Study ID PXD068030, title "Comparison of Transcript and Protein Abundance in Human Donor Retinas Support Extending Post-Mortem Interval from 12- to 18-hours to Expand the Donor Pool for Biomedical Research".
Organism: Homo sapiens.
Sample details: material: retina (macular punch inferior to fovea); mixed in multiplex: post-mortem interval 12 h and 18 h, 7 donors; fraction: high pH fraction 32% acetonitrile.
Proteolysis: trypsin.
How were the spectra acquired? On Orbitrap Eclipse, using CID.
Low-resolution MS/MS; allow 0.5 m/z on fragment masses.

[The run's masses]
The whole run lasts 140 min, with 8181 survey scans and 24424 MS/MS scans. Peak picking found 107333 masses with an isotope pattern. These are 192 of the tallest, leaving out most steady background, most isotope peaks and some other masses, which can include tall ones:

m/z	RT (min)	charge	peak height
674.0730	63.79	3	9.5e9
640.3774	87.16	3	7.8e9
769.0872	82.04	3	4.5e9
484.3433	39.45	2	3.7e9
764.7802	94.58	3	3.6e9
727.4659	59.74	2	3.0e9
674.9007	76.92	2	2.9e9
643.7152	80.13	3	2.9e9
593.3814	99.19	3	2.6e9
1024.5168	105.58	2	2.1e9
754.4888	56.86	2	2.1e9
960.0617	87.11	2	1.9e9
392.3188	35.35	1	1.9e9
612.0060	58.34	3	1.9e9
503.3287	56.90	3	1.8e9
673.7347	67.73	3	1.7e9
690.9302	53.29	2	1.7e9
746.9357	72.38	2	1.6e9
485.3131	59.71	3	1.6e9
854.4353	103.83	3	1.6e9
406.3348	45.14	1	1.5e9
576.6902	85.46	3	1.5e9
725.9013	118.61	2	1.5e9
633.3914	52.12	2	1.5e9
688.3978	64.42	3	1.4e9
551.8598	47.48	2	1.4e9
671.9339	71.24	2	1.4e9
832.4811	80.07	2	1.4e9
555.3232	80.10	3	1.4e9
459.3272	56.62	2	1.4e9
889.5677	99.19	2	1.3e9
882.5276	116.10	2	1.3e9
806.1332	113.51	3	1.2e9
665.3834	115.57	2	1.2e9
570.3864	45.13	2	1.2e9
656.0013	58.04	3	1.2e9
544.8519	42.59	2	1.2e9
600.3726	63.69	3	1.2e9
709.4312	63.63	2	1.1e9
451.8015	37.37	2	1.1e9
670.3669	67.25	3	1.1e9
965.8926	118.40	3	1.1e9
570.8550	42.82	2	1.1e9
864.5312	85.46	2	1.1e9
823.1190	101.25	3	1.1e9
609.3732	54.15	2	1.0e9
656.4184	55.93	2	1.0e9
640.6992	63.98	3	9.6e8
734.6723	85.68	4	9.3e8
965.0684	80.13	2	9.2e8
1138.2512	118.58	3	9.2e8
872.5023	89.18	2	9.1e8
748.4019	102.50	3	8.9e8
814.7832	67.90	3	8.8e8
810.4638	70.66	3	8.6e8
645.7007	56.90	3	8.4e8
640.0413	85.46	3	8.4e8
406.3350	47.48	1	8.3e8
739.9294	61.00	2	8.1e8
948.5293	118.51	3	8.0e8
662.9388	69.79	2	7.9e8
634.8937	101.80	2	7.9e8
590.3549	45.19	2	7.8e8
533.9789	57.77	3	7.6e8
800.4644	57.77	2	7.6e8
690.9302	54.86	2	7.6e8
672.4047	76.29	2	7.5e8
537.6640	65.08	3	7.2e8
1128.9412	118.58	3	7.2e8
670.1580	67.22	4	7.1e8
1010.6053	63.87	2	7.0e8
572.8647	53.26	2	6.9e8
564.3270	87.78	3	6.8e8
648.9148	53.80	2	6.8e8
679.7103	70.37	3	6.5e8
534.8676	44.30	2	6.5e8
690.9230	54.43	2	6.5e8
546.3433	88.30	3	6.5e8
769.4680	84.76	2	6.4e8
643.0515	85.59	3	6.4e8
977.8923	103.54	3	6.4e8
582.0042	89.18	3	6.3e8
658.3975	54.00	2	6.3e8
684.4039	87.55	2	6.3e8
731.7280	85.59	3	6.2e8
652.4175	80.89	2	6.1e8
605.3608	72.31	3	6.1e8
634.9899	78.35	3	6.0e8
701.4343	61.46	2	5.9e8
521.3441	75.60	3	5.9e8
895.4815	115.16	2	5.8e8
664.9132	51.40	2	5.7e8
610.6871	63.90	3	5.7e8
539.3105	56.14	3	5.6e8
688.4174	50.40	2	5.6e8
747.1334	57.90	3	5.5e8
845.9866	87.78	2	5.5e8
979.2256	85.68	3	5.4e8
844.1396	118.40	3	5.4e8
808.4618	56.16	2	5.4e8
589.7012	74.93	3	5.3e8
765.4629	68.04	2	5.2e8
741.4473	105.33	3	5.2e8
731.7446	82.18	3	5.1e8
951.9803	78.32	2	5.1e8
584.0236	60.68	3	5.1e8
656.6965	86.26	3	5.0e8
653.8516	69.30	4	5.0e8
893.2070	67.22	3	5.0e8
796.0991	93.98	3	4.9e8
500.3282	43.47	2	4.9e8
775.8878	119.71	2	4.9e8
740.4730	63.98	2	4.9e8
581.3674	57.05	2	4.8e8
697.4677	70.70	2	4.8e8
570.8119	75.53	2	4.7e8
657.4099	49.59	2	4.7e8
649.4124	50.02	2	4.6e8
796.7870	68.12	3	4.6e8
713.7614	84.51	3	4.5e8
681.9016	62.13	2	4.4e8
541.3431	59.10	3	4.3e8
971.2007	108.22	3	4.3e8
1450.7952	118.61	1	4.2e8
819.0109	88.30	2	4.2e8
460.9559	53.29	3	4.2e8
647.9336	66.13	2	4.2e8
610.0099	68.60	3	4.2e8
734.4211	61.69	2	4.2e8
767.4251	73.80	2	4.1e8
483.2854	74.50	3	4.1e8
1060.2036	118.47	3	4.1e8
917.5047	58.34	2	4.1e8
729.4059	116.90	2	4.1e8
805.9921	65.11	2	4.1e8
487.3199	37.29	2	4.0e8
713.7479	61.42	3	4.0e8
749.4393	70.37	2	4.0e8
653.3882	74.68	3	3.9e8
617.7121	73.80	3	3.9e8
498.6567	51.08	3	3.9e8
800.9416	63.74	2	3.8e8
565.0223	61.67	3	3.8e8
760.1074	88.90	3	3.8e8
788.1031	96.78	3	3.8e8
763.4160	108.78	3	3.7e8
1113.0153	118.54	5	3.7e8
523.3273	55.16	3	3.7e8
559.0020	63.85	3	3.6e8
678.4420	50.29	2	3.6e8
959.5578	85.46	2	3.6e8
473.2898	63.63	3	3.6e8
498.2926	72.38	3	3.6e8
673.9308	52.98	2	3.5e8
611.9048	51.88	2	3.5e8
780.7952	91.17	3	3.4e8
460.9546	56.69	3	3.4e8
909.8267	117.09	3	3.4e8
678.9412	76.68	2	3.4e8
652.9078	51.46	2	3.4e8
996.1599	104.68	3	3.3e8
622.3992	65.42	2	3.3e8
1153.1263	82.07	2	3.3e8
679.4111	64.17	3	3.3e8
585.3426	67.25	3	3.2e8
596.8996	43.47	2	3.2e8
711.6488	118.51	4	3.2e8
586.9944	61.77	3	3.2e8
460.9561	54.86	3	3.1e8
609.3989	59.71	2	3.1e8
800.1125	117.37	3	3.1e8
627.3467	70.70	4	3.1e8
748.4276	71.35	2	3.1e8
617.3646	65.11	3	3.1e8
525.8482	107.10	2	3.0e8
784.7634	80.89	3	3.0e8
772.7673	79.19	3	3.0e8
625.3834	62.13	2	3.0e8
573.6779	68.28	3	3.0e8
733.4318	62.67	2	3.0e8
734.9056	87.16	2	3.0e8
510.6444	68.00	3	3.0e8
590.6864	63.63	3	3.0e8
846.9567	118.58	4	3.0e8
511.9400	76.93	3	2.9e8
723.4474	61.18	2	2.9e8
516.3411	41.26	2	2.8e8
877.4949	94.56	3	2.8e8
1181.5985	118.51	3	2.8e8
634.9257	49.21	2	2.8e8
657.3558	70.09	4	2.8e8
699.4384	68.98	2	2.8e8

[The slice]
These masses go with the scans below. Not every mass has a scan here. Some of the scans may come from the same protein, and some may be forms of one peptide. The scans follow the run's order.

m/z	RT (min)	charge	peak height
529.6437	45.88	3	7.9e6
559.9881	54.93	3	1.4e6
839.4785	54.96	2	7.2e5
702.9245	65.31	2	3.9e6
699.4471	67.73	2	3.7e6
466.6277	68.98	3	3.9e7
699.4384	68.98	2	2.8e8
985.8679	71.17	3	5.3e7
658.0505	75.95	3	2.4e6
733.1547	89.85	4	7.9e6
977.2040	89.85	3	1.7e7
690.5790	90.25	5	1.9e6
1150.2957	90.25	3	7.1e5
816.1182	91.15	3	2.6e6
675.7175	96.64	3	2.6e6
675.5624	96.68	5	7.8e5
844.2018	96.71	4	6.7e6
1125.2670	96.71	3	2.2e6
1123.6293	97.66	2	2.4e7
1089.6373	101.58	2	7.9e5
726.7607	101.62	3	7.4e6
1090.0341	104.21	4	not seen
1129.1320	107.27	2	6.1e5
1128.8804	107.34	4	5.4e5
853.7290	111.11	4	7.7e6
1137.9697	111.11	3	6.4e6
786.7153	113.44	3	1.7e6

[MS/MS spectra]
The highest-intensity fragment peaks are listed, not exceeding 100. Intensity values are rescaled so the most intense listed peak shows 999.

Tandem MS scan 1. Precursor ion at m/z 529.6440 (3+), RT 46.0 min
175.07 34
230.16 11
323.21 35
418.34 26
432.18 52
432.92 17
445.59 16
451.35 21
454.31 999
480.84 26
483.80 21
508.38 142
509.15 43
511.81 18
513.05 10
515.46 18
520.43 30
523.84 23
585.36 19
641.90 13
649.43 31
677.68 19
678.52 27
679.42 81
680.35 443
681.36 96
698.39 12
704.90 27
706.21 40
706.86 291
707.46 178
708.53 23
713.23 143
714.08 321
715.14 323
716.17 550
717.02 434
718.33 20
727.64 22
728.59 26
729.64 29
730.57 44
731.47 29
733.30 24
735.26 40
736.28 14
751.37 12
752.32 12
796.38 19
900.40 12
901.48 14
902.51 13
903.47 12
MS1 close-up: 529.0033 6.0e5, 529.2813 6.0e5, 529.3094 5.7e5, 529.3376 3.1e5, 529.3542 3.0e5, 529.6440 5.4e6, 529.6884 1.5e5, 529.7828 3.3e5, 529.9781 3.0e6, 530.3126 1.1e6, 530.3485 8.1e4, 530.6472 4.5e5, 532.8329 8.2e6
Match: (+304.21)-LFDANK(+304.21)DR
Reliability: very high
Runners-up: nothing close
From: Glucose-6-phosphate isomerase (GPI, P06744)
Peaks accounted for: 175.07 is y1, 418.34 is b1, 454.31 is y5²⁺, 523.84 is precursor-H2O³⁺, 649.43 is b6²⁺, 680.35 is b3, 681.36 is b3 13C, 706.86 is b7²⁺

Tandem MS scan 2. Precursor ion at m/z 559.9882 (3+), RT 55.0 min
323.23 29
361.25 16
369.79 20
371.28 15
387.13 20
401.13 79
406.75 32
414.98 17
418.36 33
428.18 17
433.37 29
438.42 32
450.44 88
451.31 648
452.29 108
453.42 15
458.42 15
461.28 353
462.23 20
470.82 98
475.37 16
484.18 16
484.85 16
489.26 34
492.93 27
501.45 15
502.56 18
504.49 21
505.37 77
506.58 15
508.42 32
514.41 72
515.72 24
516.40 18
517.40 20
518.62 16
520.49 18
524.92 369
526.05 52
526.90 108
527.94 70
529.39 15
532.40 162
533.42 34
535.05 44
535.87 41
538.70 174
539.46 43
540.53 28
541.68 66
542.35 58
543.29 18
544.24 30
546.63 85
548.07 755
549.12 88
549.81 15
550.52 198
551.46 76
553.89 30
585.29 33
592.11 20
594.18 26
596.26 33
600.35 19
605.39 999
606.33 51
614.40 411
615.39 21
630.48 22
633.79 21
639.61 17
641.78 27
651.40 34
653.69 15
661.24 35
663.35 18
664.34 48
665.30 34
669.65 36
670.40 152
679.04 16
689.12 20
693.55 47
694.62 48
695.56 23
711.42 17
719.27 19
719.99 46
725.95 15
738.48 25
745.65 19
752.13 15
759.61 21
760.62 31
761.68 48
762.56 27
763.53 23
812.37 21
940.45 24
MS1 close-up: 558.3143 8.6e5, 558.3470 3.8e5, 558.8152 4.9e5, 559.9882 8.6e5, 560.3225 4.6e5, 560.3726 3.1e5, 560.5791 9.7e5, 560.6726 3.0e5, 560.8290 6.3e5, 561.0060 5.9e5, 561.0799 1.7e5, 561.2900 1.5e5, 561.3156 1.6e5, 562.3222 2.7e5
Match: (+304.21)-ISC(+57.02)FQSTVK(+304.21)
Reliability: high
Runners-up: nothing close
From: WD repeat-containing protein 41 (WDR41, Q9HAD4)
Peaks accounted for: 418.36 is b1, 451.31 is y1, 452.29 is y1 13C, 470.82 is b5²⁺, 532.40 is y2-H2O, 550.52 is y2, 551.46 is y2 13C, 605.39 is b8-H2O²⁺, 614.40 is b8²⁺, 651.40 is y3, 738.48 is y4, 812.37 is b4, 940.45 is b5

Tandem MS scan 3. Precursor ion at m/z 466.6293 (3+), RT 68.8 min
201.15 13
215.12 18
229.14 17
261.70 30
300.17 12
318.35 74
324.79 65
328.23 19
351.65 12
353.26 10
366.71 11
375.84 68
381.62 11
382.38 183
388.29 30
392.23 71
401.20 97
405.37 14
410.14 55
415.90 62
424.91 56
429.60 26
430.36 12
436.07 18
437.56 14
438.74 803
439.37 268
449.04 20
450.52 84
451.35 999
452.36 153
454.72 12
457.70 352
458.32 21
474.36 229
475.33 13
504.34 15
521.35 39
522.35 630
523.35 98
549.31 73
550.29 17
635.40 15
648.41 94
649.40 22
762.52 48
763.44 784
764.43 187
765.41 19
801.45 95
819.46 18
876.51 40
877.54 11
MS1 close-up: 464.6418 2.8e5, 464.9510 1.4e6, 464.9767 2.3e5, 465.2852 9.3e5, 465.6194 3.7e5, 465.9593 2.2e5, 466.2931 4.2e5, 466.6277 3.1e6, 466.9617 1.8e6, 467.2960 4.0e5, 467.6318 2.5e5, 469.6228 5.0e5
Match: (+304.21)-MLVDLAK(+304.21)
Reliability: very high
Runners-up: nothing close
From: Glucose-6-phosphate isomerase (GPI, P06744)
Peaks accounted for: 261.70 is y2²⁺, 318.35 is y3²⁺, 375.84 is y4²⁺, 382.38 is b4²⁺, 438.74 is b5²⁺, 451.35 is y1, 452.36 is y1 13C, 474.36 is b6²⁺, 521.35 is a2, 522.35 is y2, 523.35 is y2 13C, 549.31 is b2, 550.29 is b2 13C, 648.41 is b3, 649.40 is b3 13C, 763.44 is b4, 764.43 is b4 13C, 876.51 is b5, 877.54 is b5 13C

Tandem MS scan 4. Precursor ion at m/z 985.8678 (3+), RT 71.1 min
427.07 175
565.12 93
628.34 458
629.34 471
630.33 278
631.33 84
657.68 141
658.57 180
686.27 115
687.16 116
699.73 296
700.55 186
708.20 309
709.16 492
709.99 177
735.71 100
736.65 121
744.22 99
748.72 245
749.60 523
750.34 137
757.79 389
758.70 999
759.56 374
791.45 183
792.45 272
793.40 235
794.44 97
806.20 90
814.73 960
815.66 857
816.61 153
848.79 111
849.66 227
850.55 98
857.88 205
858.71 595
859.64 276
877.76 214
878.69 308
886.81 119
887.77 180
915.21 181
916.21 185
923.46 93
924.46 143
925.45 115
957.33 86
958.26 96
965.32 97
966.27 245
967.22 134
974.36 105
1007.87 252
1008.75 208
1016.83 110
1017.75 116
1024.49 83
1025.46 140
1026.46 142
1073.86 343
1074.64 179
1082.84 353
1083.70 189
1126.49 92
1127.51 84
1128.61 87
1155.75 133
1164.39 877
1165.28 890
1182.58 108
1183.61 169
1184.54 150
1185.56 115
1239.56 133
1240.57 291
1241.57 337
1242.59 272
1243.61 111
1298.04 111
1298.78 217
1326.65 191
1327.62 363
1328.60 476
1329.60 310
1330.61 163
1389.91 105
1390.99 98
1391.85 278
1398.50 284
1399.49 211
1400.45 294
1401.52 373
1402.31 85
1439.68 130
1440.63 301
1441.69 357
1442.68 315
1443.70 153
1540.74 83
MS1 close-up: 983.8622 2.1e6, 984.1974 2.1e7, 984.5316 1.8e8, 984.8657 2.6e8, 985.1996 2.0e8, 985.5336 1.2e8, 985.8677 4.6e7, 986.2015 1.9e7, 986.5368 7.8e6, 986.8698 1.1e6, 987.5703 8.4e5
Match: (+304.21)-GPIN(+0.98)QVC(+57.02)SEILLSRMC(+57.02)ANK(+304.21)R
Reliability: very low
Runners-up: (+304.21)-GPINQ(+0.98)VC(+57.02)SEILLSRMC(+57.02)ANK(+304.21)R (very low); (+304.21)-SVHGPPPPLLSGLAMDSHRVGAATAGR (very low)
From: Cadherin-like and PC-esterase domain-containing protein 1 (CPED1, A4D0V7), if the peptide is right
Peaks accounted for, assuming the first: 628.34 is y13³⁺, 758.70 is b11²⁺, 792.45 is y4, 858.71 is b13²⁺, 1082.84 is b16²⁺, 1239.56 is y7, 1298.04 is y19²⁺, 1326.65 is y8, 1439.68 is y9

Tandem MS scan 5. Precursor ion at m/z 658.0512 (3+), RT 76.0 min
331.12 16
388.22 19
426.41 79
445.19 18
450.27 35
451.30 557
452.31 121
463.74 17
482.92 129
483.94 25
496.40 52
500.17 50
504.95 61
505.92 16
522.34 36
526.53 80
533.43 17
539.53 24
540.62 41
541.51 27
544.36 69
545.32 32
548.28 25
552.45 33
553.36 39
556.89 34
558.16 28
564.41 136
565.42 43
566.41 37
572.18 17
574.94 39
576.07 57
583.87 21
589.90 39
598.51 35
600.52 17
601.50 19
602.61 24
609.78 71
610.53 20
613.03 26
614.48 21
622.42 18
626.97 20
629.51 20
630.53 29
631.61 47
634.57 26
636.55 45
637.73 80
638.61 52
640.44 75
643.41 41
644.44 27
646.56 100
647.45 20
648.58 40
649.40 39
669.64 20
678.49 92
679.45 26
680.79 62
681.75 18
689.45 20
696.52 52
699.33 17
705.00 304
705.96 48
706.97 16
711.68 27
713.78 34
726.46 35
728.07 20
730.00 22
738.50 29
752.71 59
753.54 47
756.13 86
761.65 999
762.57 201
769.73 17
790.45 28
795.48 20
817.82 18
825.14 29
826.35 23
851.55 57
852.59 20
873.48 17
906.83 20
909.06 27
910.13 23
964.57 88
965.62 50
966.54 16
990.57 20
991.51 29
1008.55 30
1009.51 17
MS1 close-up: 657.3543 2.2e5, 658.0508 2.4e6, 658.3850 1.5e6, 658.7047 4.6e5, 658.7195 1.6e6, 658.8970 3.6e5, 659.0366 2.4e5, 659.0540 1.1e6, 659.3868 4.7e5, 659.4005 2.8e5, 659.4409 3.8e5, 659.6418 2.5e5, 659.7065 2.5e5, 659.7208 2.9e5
Match: (+304.21)-SLAQFISDQNIK(+304.21)
Reliability: very high
Runners-up: nothing close
From: 6-phosphofructo-2-kinase/fructose-2,6-bisphosphatase 4 (PFKFB4, Q16877)
Peaks accounted for: 451.30 is y1, 452.31 is y1 13C, 482.92 is b6²⁺, 564.41 is y2, 565.42 is y2 13C, 678.49 is y3, 679.45 is y3 13C, 705.00 is b10²⁺, 761.65 is b11²⁺, 851.55 is b5, 852.59 is b5 13C, 964.57 is b6, 965.62 is b6 13C, 1008.55 is y6, 1009.51 is y6 13C

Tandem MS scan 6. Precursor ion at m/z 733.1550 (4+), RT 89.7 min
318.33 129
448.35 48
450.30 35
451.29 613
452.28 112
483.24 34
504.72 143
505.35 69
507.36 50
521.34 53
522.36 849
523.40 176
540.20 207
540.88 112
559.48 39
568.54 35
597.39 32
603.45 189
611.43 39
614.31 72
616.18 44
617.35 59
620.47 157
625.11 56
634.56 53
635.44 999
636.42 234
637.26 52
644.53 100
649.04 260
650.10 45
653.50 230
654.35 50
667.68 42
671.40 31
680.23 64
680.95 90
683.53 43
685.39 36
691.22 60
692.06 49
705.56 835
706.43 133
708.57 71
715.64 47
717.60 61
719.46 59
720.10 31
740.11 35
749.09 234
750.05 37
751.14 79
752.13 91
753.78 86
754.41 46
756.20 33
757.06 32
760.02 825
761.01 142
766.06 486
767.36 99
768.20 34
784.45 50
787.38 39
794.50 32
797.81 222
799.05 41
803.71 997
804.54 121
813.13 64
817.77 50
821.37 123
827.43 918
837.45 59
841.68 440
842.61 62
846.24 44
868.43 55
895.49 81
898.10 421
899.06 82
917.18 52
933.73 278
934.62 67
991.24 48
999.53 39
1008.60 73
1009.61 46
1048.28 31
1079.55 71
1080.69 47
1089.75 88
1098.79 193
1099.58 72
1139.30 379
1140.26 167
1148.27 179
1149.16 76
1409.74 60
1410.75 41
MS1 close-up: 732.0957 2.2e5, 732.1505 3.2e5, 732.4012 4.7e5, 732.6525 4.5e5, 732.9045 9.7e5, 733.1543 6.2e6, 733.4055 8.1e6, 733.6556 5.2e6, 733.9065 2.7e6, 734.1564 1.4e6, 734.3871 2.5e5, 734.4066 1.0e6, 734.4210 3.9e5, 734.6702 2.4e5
Match: (+304.21)-TTPYQIAC(+57.02)GISQGLADNTVIAK(+304.21)
Reliability: very high
Runners-up: nothing close
From: Threonine--tRNA ligase 1, cytoplasmic (TARS1, P26639)
Peaks accounted for: 318.33 is y3²⁺, 451.29 is y1, 452.28 is y1 13C, 507.36 is b2, 522.36 is y2, 523.40 is y2 13C, 620.47 is b8²⁺, 635.44 is y3, 636.42 is y3 13C, 649.04 is b9²⁺, 653.50 is y10²⁺, 705.56 is b10²⁺, 749.09 is b11²⁺, 752.13 is y12-H2O²⁺, 767.36 is b4, 768.20 is b4 13C, 841.68 is b13²⁺, 895.49 is b5, 898.10 is b14²⁺, 933.73 is b15²⁺, 1008.60 is b6, 1009.61 is b6 13C, 1079.55 is b7, 1080.69 is b7 13C, 1089.75 is b18-H2O²⁺, 1098.79 is b18²⁺, 1139.30 is b19-H2O²⁺, 1148.27 is b19²⁺, 1409.74 is b10, 1410.75 is b10 13C

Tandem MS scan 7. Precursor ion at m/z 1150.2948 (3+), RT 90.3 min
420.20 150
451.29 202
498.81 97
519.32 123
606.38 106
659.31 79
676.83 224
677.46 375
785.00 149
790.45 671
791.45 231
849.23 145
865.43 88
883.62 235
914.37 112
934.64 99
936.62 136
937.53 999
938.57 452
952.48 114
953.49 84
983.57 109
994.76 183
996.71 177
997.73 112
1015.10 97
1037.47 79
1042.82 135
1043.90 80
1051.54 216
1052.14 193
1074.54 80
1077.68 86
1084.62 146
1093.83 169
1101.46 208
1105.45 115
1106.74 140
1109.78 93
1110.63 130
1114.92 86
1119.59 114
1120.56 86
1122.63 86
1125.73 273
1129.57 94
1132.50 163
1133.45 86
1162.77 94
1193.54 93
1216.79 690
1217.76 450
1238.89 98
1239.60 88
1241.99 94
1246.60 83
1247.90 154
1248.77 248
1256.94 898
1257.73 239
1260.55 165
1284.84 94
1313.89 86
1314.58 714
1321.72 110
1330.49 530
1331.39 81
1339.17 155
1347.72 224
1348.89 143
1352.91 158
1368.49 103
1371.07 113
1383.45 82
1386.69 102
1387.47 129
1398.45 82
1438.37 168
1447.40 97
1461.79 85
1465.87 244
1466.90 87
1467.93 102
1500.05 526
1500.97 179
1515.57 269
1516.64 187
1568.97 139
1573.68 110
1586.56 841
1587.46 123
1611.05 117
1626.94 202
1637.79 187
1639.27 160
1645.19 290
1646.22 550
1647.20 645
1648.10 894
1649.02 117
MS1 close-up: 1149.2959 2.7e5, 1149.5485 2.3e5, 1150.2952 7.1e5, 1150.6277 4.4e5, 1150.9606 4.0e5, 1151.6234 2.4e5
Match: (+304.21)-DVSALFPDVVNC(+57.02)MQTDNLELK(+304.21)K(+304.21)
Reliability: very high
Runners-up: nothing close
From: AP-1 complex subunit beta-1 (AP1B1, Q10567)
Peaks accounted for: 420.20 is b1, 451.29 is y1, 498.81 is y3²⁺, 519.32 is b2, 606.38 is b3, 659.31 is b4-H2O, 677.46 is b4, 785.00 is y8²⁺, 790.45 is b5, 791.45 is b5 13C, 849.23 is y9²⁺, 883.62 is y2, 937.53 is b6, 938.57 is b6 13C, 994.76 is y11²⁺, 996.71 is y3, 997.73 is y3 13C, 1051.54 is y12²⁺, 1125.73 is y4, 1162.77 is b18²⁺, 1238.89 is y5, 1248.77 is b9, 1256.94 is y16²⁺, 1330.49 is y17²⁺, 1347.72 is b10, 1348.89 is b10 13C, 1352.91 is y6, 1386.69 is y18²⁺, 1461.79 is b11, 1465.87 is y20²⁺, 1467.93 is y7, 1500.05 is b21²⁺, 1515.57 is y21²⁺, 1568.97 is y8

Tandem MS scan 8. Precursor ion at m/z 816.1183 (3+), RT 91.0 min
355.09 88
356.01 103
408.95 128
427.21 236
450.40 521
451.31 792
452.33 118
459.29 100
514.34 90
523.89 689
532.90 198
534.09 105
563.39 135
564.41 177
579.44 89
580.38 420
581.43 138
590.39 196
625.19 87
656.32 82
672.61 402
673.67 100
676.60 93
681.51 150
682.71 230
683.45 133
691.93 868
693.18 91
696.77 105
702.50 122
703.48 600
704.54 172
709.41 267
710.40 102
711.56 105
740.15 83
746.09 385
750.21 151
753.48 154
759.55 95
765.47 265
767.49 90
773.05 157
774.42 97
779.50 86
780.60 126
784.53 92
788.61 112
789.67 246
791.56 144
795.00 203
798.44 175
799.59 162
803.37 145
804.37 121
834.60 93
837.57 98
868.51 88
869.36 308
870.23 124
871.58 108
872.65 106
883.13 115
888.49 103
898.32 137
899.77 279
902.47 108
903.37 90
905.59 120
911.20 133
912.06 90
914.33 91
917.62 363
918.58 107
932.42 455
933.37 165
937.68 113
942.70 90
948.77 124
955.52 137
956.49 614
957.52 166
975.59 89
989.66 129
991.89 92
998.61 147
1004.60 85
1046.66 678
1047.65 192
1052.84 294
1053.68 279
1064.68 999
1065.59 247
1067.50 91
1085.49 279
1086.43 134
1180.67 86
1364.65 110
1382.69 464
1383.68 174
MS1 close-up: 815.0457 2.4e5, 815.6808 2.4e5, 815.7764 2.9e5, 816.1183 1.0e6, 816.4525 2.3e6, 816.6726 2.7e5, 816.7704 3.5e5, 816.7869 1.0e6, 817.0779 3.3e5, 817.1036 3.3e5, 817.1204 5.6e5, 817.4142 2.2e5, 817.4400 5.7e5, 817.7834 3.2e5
Match: (+304.21)-ITAIITFPSLESC(+57.02)EEK(+304.21)
Reliability: very high
Runners-up: nothing close
From: WD repeat-containing protein 41 (WDR41, Q9HAD4)
Peaks accounted for: 451.31 is y1, 452.33 is y1 13C, 563.39 is y2-NH3, 580.38 is y2, 590.39 is b3, 625.19 is b9²⁺, 672.61 is b10-H2O²⁺, 681.51 is b10²⁺, 691.93 is y9²⁺, 703.48 is b4, 704.54 is b4 13C, 709.41 is y3, 710.40 is y3 13C, 746.09 is b11²⁺, 765.47 is y10²⁺, 788.61 is a5, 789.67 is b12²⁺, 869.36 is y4, 870.23 is y4 13C, 917.62 is b6, 918.58 is b6 13C, 956.49 is y5, 957.52 is y5 13C, 998.61 is b15²⁺, 1046.66 is b7-H2O, 1047.65 is b7-H2O 13C, 1064.68 is b7, 1065.59 is b7 13C, 1067.50 is y6-H2O, 1085.49 is y6, 1086.43 is y6 13C, 1382.69 is y9, 1383.68 is y9 13C

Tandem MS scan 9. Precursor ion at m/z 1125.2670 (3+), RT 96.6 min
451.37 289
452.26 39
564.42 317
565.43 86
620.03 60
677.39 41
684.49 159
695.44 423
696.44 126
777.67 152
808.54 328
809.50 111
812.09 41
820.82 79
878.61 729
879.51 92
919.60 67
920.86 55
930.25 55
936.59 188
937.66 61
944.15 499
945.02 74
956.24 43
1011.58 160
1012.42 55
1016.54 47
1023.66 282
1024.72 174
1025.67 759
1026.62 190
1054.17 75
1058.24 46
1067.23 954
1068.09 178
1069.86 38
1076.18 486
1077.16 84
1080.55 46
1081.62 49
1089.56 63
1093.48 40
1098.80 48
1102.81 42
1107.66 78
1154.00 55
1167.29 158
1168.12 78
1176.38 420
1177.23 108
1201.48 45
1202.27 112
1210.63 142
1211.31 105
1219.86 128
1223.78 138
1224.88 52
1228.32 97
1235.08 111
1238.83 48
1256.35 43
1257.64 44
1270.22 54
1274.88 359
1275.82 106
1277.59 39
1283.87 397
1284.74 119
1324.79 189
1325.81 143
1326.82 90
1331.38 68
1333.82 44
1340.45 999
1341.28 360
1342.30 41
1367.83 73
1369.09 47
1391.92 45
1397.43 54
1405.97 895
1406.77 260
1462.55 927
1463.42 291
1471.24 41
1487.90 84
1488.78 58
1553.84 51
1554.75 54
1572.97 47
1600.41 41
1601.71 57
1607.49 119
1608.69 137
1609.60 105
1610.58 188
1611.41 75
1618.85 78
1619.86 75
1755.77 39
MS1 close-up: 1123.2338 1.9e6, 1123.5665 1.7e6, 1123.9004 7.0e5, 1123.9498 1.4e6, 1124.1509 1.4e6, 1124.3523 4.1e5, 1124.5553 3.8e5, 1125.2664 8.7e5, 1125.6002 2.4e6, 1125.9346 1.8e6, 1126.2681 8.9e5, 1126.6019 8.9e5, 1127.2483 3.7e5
Match: (+304.21)-GK(+304.21)SEVEEWSDMYTVTSQLMLK(+304.21)
Reliability: very high
Runners-up: nothing close
From: Cell adhesion molecule 1 (CADM1, Q9BY67)
Peaks accounted for: 451.37 is y1, 452.26 is y1 13C, 564.42 is y2, 565.43 is y2 13C, 620.03 is b6²⁺, 684.49 is b7²⁺, 695.44 is y3, 696.44 is y3 13C, 777.67 is b8²⁺, 808.54 is y4, 809.50 is y4 13C, 878.61 is b10²⁺, 919.60 is y5-NH3, 936.59 is y5, 937.66 is y5 13C, 944.15 is b11²⁺, 1016.54 is b12-H2O²⁺, 1023.66 is y6, 1024.72 is y6 13C, 1025.67 is b12²⁺, 1067.23 is b13-H2O²⁺, 1076.18 is b13²⁺, 1107.66 is y7-NH3, 1167.29 is b15-H2O²⁺, 1176.38 is b15²⁺, 1210.63 is b16-H2O²⁺, 1219.86 is b16²⁺, 1223.78 is y8, 1224.88 is y8 13C, 1238.83 is b6, 1274.88 is b17-H2O²⁺, 1283.87 is b17²⁺, 1324.79 is y9, 1325.81 is y9 13C, 1340.45 is b18²⁺, 1367.83 is b7, 1405.97 is b19²⁺, 1462.55 is b20²⁺, 1487.90 is y10, 1488.78 is y10 13C, 1553.84 is b8, 1554.75 is b8 13C, 1618.85 is y11, 1619.86 is y11 13C

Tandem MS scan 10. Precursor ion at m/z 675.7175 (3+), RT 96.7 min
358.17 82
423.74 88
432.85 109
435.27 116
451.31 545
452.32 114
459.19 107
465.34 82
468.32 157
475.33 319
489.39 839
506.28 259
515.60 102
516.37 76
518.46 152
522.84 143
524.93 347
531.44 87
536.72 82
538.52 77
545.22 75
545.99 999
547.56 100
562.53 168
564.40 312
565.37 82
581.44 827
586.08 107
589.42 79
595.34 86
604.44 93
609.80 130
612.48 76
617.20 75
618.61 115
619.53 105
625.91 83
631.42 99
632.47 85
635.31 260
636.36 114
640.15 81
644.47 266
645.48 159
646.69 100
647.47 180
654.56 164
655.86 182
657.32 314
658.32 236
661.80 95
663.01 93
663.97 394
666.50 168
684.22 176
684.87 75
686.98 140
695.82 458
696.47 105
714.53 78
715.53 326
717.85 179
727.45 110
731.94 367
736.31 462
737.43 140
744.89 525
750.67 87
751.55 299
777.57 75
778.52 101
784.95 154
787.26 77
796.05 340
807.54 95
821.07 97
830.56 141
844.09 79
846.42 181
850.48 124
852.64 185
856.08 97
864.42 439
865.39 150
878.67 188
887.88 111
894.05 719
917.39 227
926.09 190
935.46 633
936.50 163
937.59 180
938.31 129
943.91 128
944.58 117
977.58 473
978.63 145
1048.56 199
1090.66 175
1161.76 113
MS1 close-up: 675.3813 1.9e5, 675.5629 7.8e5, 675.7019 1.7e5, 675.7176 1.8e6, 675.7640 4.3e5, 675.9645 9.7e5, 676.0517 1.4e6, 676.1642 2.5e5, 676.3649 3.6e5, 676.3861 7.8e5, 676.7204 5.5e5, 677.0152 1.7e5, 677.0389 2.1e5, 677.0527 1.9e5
Match: (+304.21)-ILLAN(+0.98)FLAQTEALM(+15.99)R
Reliability: very high
Runners-up: nothing close
From: Glucose-6-phosphate isomerase (GPI, P06744)
Peaks accounted for: 432.85 is y7²⁺, 435.27 is y3, 468.32 is y8²⁺, 506.28 is y4, 524.93 is y9²⁺, 531.44 is b2, 545.99 is b7²⁺, 581.44 is b8²⁺, 589.42 is y10-H2O²⁺, 635.31 is y5, 636.36 is y5 13C, 644.47 is b3, 655.86 is y11²⁺, 695.82 is b10²⁺, 715.53 is b4, 736.31 is y6, 737.43 is y6 13C, 796.05 is b12²⁺, 830.56 is b5, 852.64 is b13²⁺, 864.42 is y7, 865.39 is y7 13C, 926.09 is b14²⁺, 935.46 is y8, 936.50 is y8 13C, 977.58 is b6, 978.63 is b6 13C, 1048.56 is y9, 1090.66 is b7, 1161.76 is b8

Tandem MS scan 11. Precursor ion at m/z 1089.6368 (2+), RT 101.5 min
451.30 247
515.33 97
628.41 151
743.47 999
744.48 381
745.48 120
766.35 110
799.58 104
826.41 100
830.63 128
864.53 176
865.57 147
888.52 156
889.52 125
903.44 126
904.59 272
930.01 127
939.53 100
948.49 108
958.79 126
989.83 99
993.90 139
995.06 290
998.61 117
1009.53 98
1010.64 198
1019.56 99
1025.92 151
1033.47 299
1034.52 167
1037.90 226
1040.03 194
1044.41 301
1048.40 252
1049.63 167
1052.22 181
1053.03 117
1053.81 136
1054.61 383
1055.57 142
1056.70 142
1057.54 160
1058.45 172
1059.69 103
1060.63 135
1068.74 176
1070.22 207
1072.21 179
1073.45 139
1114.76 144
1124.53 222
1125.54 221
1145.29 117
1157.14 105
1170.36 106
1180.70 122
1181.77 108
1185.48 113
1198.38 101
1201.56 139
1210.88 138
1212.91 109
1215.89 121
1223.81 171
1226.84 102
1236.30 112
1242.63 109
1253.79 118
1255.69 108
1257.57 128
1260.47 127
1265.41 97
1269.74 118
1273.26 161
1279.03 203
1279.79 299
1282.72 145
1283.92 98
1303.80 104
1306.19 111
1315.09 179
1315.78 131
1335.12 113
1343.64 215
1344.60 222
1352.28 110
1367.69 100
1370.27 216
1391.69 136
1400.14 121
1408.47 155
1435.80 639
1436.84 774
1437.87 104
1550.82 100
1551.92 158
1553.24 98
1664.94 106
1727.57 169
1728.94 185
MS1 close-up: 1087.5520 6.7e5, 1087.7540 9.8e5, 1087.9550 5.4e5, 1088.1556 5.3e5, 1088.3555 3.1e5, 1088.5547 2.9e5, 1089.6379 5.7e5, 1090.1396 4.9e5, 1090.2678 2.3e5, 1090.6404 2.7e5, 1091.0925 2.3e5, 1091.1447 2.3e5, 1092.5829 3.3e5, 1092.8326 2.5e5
Match: (+304.21)-PILDPVDFLGLQDK(+304.21)
Reliability: very high
Runners-up: nothing close
From: NADPH:adrenodoxin oxidoreductase, mitochondrial (FDXR, P22570)
Peaks accounted for: 451.30 is y1, 515.33 is b2, 628.41 is b3, 743.47 is b4, 744.48 is b4 13C, 864.53 is y5, 939.53 is b6, 1054.61 is b7, 1055.57 is b7 13C, 1124.53 is y7, 1435.80 is y10, 1550.82 is y11

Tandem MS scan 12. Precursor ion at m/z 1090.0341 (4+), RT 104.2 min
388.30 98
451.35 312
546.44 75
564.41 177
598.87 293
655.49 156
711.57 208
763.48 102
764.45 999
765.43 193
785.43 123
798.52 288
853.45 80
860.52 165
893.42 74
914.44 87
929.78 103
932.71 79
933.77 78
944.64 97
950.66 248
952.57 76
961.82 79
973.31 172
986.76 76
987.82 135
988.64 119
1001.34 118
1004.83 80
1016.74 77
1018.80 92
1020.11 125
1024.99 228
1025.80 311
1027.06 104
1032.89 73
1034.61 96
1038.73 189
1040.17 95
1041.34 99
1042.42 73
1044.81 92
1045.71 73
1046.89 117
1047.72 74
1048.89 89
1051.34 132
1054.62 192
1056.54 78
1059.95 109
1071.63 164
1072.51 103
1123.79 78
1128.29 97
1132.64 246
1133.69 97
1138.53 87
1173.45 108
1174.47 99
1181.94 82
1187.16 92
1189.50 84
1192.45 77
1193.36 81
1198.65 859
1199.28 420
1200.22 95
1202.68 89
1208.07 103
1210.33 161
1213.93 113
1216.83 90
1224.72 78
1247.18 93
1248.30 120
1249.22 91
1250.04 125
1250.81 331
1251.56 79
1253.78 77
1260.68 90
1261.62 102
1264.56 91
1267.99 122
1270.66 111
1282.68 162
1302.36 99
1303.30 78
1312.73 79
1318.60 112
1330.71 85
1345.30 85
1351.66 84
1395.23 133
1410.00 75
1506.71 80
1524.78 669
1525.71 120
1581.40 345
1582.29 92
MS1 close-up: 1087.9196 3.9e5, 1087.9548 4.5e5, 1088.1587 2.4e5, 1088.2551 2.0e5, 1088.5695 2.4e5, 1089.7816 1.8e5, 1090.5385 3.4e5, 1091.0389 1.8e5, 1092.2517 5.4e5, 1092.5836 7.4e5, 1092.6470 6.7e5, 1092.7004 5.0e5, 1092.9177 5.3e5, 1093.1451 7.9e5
Match: (+304.21)-YC(+57.02)GEFDNAGGMMSVDETLMC(+57.02)SFQILK(+304.21)PSEK(+304.21)
Reliability: very high
Runners-up: nothing close
From: Serine/threonine-protein phosphatase PP1-beta catalytic subunit (PPP1CB, P62140)
Peaks accounted for: 451.35 is y1, 655.49 is y6²⁺, 764.45 is y4, 765.43 is y4 13C, 973.31 is y11²⁺, 1025.80 is b16-H2O²⁺, 1032.89 is y22³⁺, 1034.61 is b16²⁺, 1038.73 is y12²⁺, 1132.64 is b18-H2O²⁺, 1173.45 is b7-NH3, 1174.47 is b7-NH3 13C, 1210.33 is y15²⁺, 1261.62 is b8, 1267.99 is y16²⁺, 1318.60 is b9, 1330.71 is b21²⁺, 1395.23 is b22-H2O²⁺, 1506.71 is b11, 1524.78 is b24²⁺, 1581.40 is b25²⁺

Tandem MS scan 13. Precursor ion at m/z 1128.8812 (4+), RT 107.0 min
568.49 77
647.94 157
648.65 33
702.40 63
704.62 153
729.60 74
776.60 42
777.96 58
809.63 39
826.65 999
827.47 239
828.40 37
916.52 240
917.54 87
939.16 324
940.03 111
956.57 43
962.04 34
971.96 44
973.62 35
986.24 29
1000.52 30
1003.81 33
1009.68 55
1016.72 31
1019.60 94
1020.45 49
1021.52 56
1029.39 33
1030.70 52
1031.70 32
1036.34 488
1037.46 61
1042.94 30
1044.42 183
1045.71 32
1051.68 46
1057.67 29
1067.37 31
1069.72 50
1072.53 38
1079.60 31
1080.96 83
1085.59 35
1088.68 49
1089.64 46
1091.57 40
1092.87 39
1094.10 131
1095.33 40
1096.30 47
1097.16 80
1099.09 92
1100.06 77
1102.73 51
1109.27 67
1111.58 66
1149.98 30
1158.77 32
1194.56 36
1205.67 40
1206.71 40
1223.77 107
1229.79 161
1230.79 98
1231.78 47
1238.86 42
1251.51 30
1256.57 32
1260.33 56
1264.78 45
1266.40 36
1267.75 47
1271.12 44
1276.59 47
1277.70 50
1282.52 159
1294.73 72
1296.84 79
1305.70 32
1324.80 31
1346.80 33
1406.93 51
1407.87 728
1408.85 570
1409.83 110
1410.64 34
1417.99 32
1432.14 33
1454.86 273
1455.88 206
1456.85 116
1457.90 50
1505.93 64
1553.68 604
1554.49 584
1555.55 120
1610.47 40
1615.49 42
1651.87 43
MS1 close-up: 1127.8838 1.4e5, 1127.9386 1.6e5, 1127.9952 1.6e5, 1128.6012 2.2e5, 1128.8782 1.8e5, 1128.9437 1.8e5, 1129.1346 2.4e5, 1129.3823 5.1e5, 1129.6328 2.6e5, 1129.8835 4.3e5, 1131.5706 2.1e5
Match: (+304.21)-QLGGQQPPLALPPPPPLPLPLPLPQPPPPQPPADEQPEPR
Reliability: high
Runners-up: nothing close
From: Choline kinase alpha (CHKA, P35790)
Peaks accounted for: 647.94 is b10²⁺, 704.62 is b11²⁺, 826.65 is y15²⁺, 916.52 is b6, 917.54 is b6 13C, 939.16 is y17²⁺, 1044.42 is y19²⁺, 1223.77 is b9, 1294.73 is b10, 1407.87 is b11 or y26²⁺, 1553.68 is y29²⁺, 1651.87 is y15

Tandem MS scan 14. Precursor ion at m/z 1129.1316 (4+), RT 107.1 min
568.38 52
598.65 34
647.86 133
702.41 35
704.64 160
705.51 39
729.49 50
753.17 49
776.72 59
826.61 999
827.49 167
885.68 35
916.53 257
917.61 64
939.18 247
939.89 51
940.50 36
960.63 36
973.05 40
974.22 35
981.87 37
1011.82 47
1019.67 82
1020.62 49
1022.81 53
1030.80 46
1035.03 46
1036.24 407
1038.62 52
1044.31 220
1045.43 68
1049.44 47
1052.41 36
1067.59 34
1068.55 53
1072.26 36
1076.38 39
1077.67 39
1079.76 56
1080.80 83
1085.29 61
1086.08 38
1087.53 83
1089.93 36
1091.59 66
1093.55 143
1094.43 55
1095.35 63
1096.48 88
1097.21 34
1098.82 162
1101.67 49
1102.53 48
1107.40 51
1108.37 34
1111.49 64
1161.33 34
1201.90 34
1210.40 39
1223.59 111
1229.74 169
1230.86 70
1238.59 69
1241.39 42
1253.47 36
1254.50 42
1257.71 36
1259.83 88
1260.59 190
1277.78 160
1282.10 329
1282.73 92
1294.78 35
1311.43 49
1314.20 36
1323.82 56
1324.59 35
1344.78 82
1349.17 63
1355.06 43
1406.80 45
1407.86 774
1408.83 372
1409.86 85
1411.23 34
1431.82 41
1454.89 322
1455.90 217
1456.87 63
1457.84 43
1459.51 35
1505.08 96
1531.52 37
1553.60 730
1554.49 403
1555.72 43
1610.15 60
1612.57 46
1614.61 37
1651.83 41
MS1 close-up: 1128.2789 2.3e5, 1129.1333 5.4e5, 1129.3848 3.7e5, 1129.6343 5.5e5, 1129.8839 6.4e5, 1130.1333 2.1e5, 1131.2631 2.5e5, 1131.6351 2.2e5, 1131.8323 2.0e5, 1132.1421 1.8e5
Match: (+304.21)-QLGGQQPPLALPPPPPLPLPLPLPQPPPPQPPADEQPEPR picked at isotope +1
Reliability: high
Runners-up: nothing close
From: Choline kinase alpha (CHKA, P35790)
Peaks accounted for: 647.86 is b10²⁺, 704.64 is b11²⁺, 826.61 is y15²⁺, 916.53 is b6, 917.61 is b6 13C, 939.18 is y17²⁺, 1038.62 is y9, 1044.31 is y19²⁺, 1093.55 is b8-NH3, 1094.43 is b8-NH3 13C, 1223.59 is b9, 1277.78 is b10-NH3, 1294.78 is b10, 1407.86 is b11 or y26²⁺, 1505.08 is y28²⁺ or b12, 1553.60 is y29²⁺, 1651.83 is y15

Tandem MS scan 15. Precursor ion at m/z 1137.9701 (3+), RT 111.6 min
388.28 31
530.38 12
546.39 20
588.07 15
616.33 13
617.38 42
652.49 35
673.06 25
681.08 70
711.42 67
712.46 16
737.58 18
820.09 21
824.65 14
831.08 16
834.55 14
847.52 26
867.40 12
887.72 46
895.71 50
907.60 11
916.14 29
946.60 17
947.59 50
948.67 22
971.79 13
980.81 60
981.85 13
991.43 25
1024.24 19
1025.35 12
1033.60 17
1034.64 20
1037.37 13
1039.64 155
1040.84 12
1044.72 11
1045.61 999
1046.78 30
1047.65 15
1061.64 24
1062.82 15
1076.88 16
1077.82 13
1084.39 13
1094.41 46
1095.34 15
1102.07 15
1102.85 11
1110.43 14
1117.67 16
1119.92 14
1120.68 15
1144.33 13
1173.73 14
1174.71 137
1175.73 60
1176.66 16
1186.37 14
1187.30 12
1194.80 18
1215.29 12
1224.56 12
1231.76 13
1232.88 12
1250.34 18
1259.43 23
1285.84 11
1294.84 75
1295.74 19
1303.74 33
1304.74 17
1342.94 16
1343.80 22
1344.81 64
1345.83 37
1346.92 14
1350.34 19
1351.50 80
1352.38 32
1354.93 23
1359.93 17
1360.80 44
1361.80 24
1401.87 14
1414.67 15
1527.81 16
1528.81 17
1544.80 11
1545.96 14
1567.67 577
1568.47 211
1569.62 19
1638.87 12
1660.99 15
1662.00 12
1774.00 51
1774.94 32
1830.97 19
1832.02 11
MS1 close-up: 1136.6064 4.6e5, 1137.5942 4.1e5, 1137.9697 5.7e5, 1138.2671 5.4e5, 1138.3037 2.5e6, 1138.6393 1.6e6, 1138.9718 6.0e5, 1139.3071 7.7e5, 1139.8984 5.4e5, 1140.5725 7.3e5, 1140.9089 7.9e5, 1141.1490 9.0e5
Match: (+304.21)-TITDVINIGIGGSDLGPLM(+15.99)VTEALK(+304.21)PY
Reliability: very high
Runners-up: nothing close
From: Glucose-6-phosphate isomerase (GPI, P06744)
Peaks accounted for: 711.42 is y3, 712.46 is y3 13C, 820.09 is y12²⁺, 887.72 is b15²⁺, 895.71 is y5, 916.14 is b16²⁺, 947.59 is b6, 948.67 is b6 13C, 1045.61 is b25³⁺, 1061.64 is b7, 1062.82 is b7 13C, 1174.71 is b8, 1175.73 is b8 13C, 1259.43 is b22²⁺, 1294.84 is b23²⁺, 1344.81 is b10, 1345.83 is b10 13C, 1351.50 is b24²⁺, 1567.67 is b25²⁺, 1774.00 is b15, 1774.94 is b15 13C

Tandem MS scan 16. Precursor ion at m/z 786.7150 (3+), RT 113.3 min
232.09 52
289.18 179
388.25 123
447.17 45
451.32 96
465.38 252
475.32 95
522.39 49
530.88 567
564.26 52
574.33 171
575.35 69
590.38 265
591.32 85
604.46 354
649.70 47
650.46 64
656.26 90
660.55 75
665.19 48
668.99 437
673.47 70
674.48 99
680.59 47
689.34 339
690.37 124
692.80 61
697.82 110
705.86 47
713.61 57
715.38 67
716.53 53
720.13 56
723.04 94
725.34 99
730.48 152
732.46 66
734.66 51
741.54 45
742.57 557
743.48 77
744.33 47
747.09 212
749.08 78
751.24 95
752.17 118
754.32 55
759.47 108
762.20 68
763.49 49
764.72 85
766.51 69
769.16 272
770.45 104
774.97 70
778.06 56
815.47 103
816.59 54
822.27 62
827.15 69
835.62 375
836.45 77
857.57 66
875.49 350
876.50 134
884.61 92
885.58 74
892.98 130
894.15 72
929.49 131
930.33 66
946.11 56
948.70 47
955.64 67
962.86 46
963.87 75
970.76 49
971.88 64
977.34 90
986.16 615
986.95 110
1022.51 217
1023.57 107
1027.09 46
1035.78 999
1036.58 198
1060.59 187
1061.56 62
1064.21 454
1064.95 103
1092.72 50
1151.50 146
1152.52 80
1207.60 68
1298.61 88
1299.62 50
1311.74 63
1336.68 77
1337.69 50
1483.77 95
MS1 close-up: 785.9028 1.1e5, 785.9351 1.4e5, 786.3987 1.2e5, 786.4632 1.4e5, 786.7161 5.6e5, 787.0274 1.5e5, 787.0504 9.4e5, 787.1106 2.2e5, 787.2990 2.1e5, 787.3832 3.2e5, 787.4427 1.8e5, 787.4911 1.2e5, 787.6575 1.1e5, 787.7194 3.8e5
Match: (+304.21)-GIDPQNMFEFWDWVGGR
Reliability: very high
Runners-up: nothing close
From: Glucose-6-phosphate isomerase (GPI, P06744)
Peaks accounted for: 232.09 is y2, 289.18 is y3, 388.25 is y4, 465.38 is b6²⁺, 475.32 is b2, 530.88 is b7²⁺, 574.33 is y5, 575.35 is y5 13C, 590.38 is b3, 591.32 is b3 13C, 604.46 is b8²⁺, 668.99 is b9²⁺, 689.34 is y6, 690.37 is y6 13C, 715.38 is y11²⁺, 742.57 is b10²⁺, 815.47 is b5, 816.59 is b5 13C, 835.62 is b11²⁺, 875.49 is y7, 876.50 is y7 13C, 892.98 is b12²⁺, 929.49 is b6, 930.33 is b6 13C, 986.16 is b13²⁺, 1022.51 is y8, 1023.57 is y8 13C, 1035.78 is b14²⁺, 1060.59 is b7, 1061.56 is b7 13C, 1064.21 is b15²⁺, 1092.72 is b16²⁺, 1151.50 is y9, 1152.52 is y9 13C, 1207.60 is b8, 1298.61 is y10, 1299.62 is y10 13C, 1336.68 is b9, 1337.69 is b9 13C, 1483.77 is b10

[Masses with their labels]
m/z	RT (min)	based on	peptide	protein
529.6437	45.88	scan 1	(+304.21)-LFDANK(+304.21)DR	GPI
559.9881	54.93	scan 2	(+304.21)-ISC(+57.02)FQSTVK(+304.21)	WDR41
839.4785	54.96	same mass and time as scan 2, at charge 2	(+304.21)-ISC(+57.02)FQSTVK(+304.21)	WDR41
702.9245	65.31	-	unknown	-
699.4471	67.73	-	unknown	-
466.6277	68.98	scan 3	(+304.21)-MLVDLAK(+304.21)	GPI
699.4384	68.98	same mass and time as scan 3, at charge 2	(+304.21)-MLVDLAK(+304.21)	GPI
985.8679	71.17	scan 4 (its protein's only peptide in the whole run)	(+304.21)-GPIN(+0.98)QVC(+57.02)SEILLSRMC(+57.02)ANK(+304.21)R (only a guess)	CPED1, if the peptide is right (rests on one peptide)
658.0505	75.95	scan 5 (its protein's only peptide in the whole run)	(+304.21)-SLAQFISDQNIK(+304.21)	PFKFB4 (rests on one peptide)
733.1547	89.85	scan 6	(+304.21)-TTPYQIAC(+57.02)GISQGLADNTVIAK(+304.21)	TARS1
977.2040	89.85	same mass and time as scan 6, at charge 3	(+304.21)-TTPYQIAC(+57.02)GISQGLADNTVIAK(+304.21)	TARS1
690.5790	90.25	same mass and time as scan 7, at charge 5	(+304.21)-DVSALFPDVVNC(+57.02)MQTDNLELK(+304.21)K(+304.21)	AP1B1
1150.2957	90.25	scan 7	(+304.21)-DVSALFPDVVNC(+57.02)MQTDNLELK(+304.21)K(+304.21)	AP1B1
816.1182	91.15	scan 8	(+304.21)-ITAIITFPSLESC(+57.02)EEK(+304.21)	WDR41
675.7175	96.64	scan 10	(+304.21)-ILLAN(+0.98)FLAQTEALM(+15.99)R	GPI
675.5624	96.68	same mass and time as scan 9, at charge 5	(+304.21)-GK(+304.21)SEVEEWSDMYTVTSQLMLK(+304.21)	CADM1
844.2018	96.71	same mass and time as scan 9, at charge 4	(+304.21)-GK(+304.21)SEVEEWSDMYTVTSQLMLK(+304.21)	CADM1
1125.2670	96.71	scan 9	(+304.21)-GK(+304.21)SEVEEWSDMYTVTSQLMLK(+304.21)	CADM1
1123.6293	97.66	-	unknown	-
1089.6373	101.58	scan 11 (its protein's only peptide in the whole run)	(+304.21)-PILDPVDFLGLQDK(+304.21)	FDXR (rests on one peptide)
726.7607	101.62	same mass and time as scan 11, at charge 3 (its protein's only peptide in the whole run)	(+304.21)-PILDPVDFLGLQDK(+304.21)	FDXR (rests on one peptide)
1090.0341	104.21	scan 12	(+304.21)-YC(+57.02)GEFDNAGGMMSVDETLMC(+57.02)SFQILK(+304.21)PSEK(+304.21)	PPP1CB
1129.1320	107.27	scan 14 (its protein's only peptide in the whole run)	(+304.21)-QLGGQQPPLALPPPPPLPLPLPLPQPPPPQPPADEQPEPR picked at isotope +1	CHKA (rests on one peptide)
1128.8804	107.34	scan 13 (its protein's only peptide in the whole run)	(+304.21)-QLGGQQPPLALPPPPPLPLPLPLPQPPPPQPPADEQPEPR	CHKA (rests on one peptide)
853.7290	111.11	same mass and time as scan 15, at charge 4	(+304.21)-TITDVINIGIGGSDLGPLM(+15.99)VTEALK(+304.21)PY	GPI
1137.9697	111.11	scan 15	(+304.21)-TITDVINIGIGGSDLGPLM(+15.99)VTEALK(+304.21)PY	GPI
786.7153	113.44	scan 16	(+304.21)-GIDPQNMFEFWDWVGGR	GPI

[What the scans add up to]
- Scans 1, 3, 10, 15 and 16: 5 peptides of Glucose-6-phosphate isomerase (GPI, P06744). These scans cover residues 29-36, 67-73, 148-174, 257-273 and 424-438 of its 558 residues.
- Scans 2 and 8: 2 peptides of WD repeat-containing protein 41 (WDR41, Q9HAD4). These scans cover residues 87-102 and 129-137 of its 459 residues.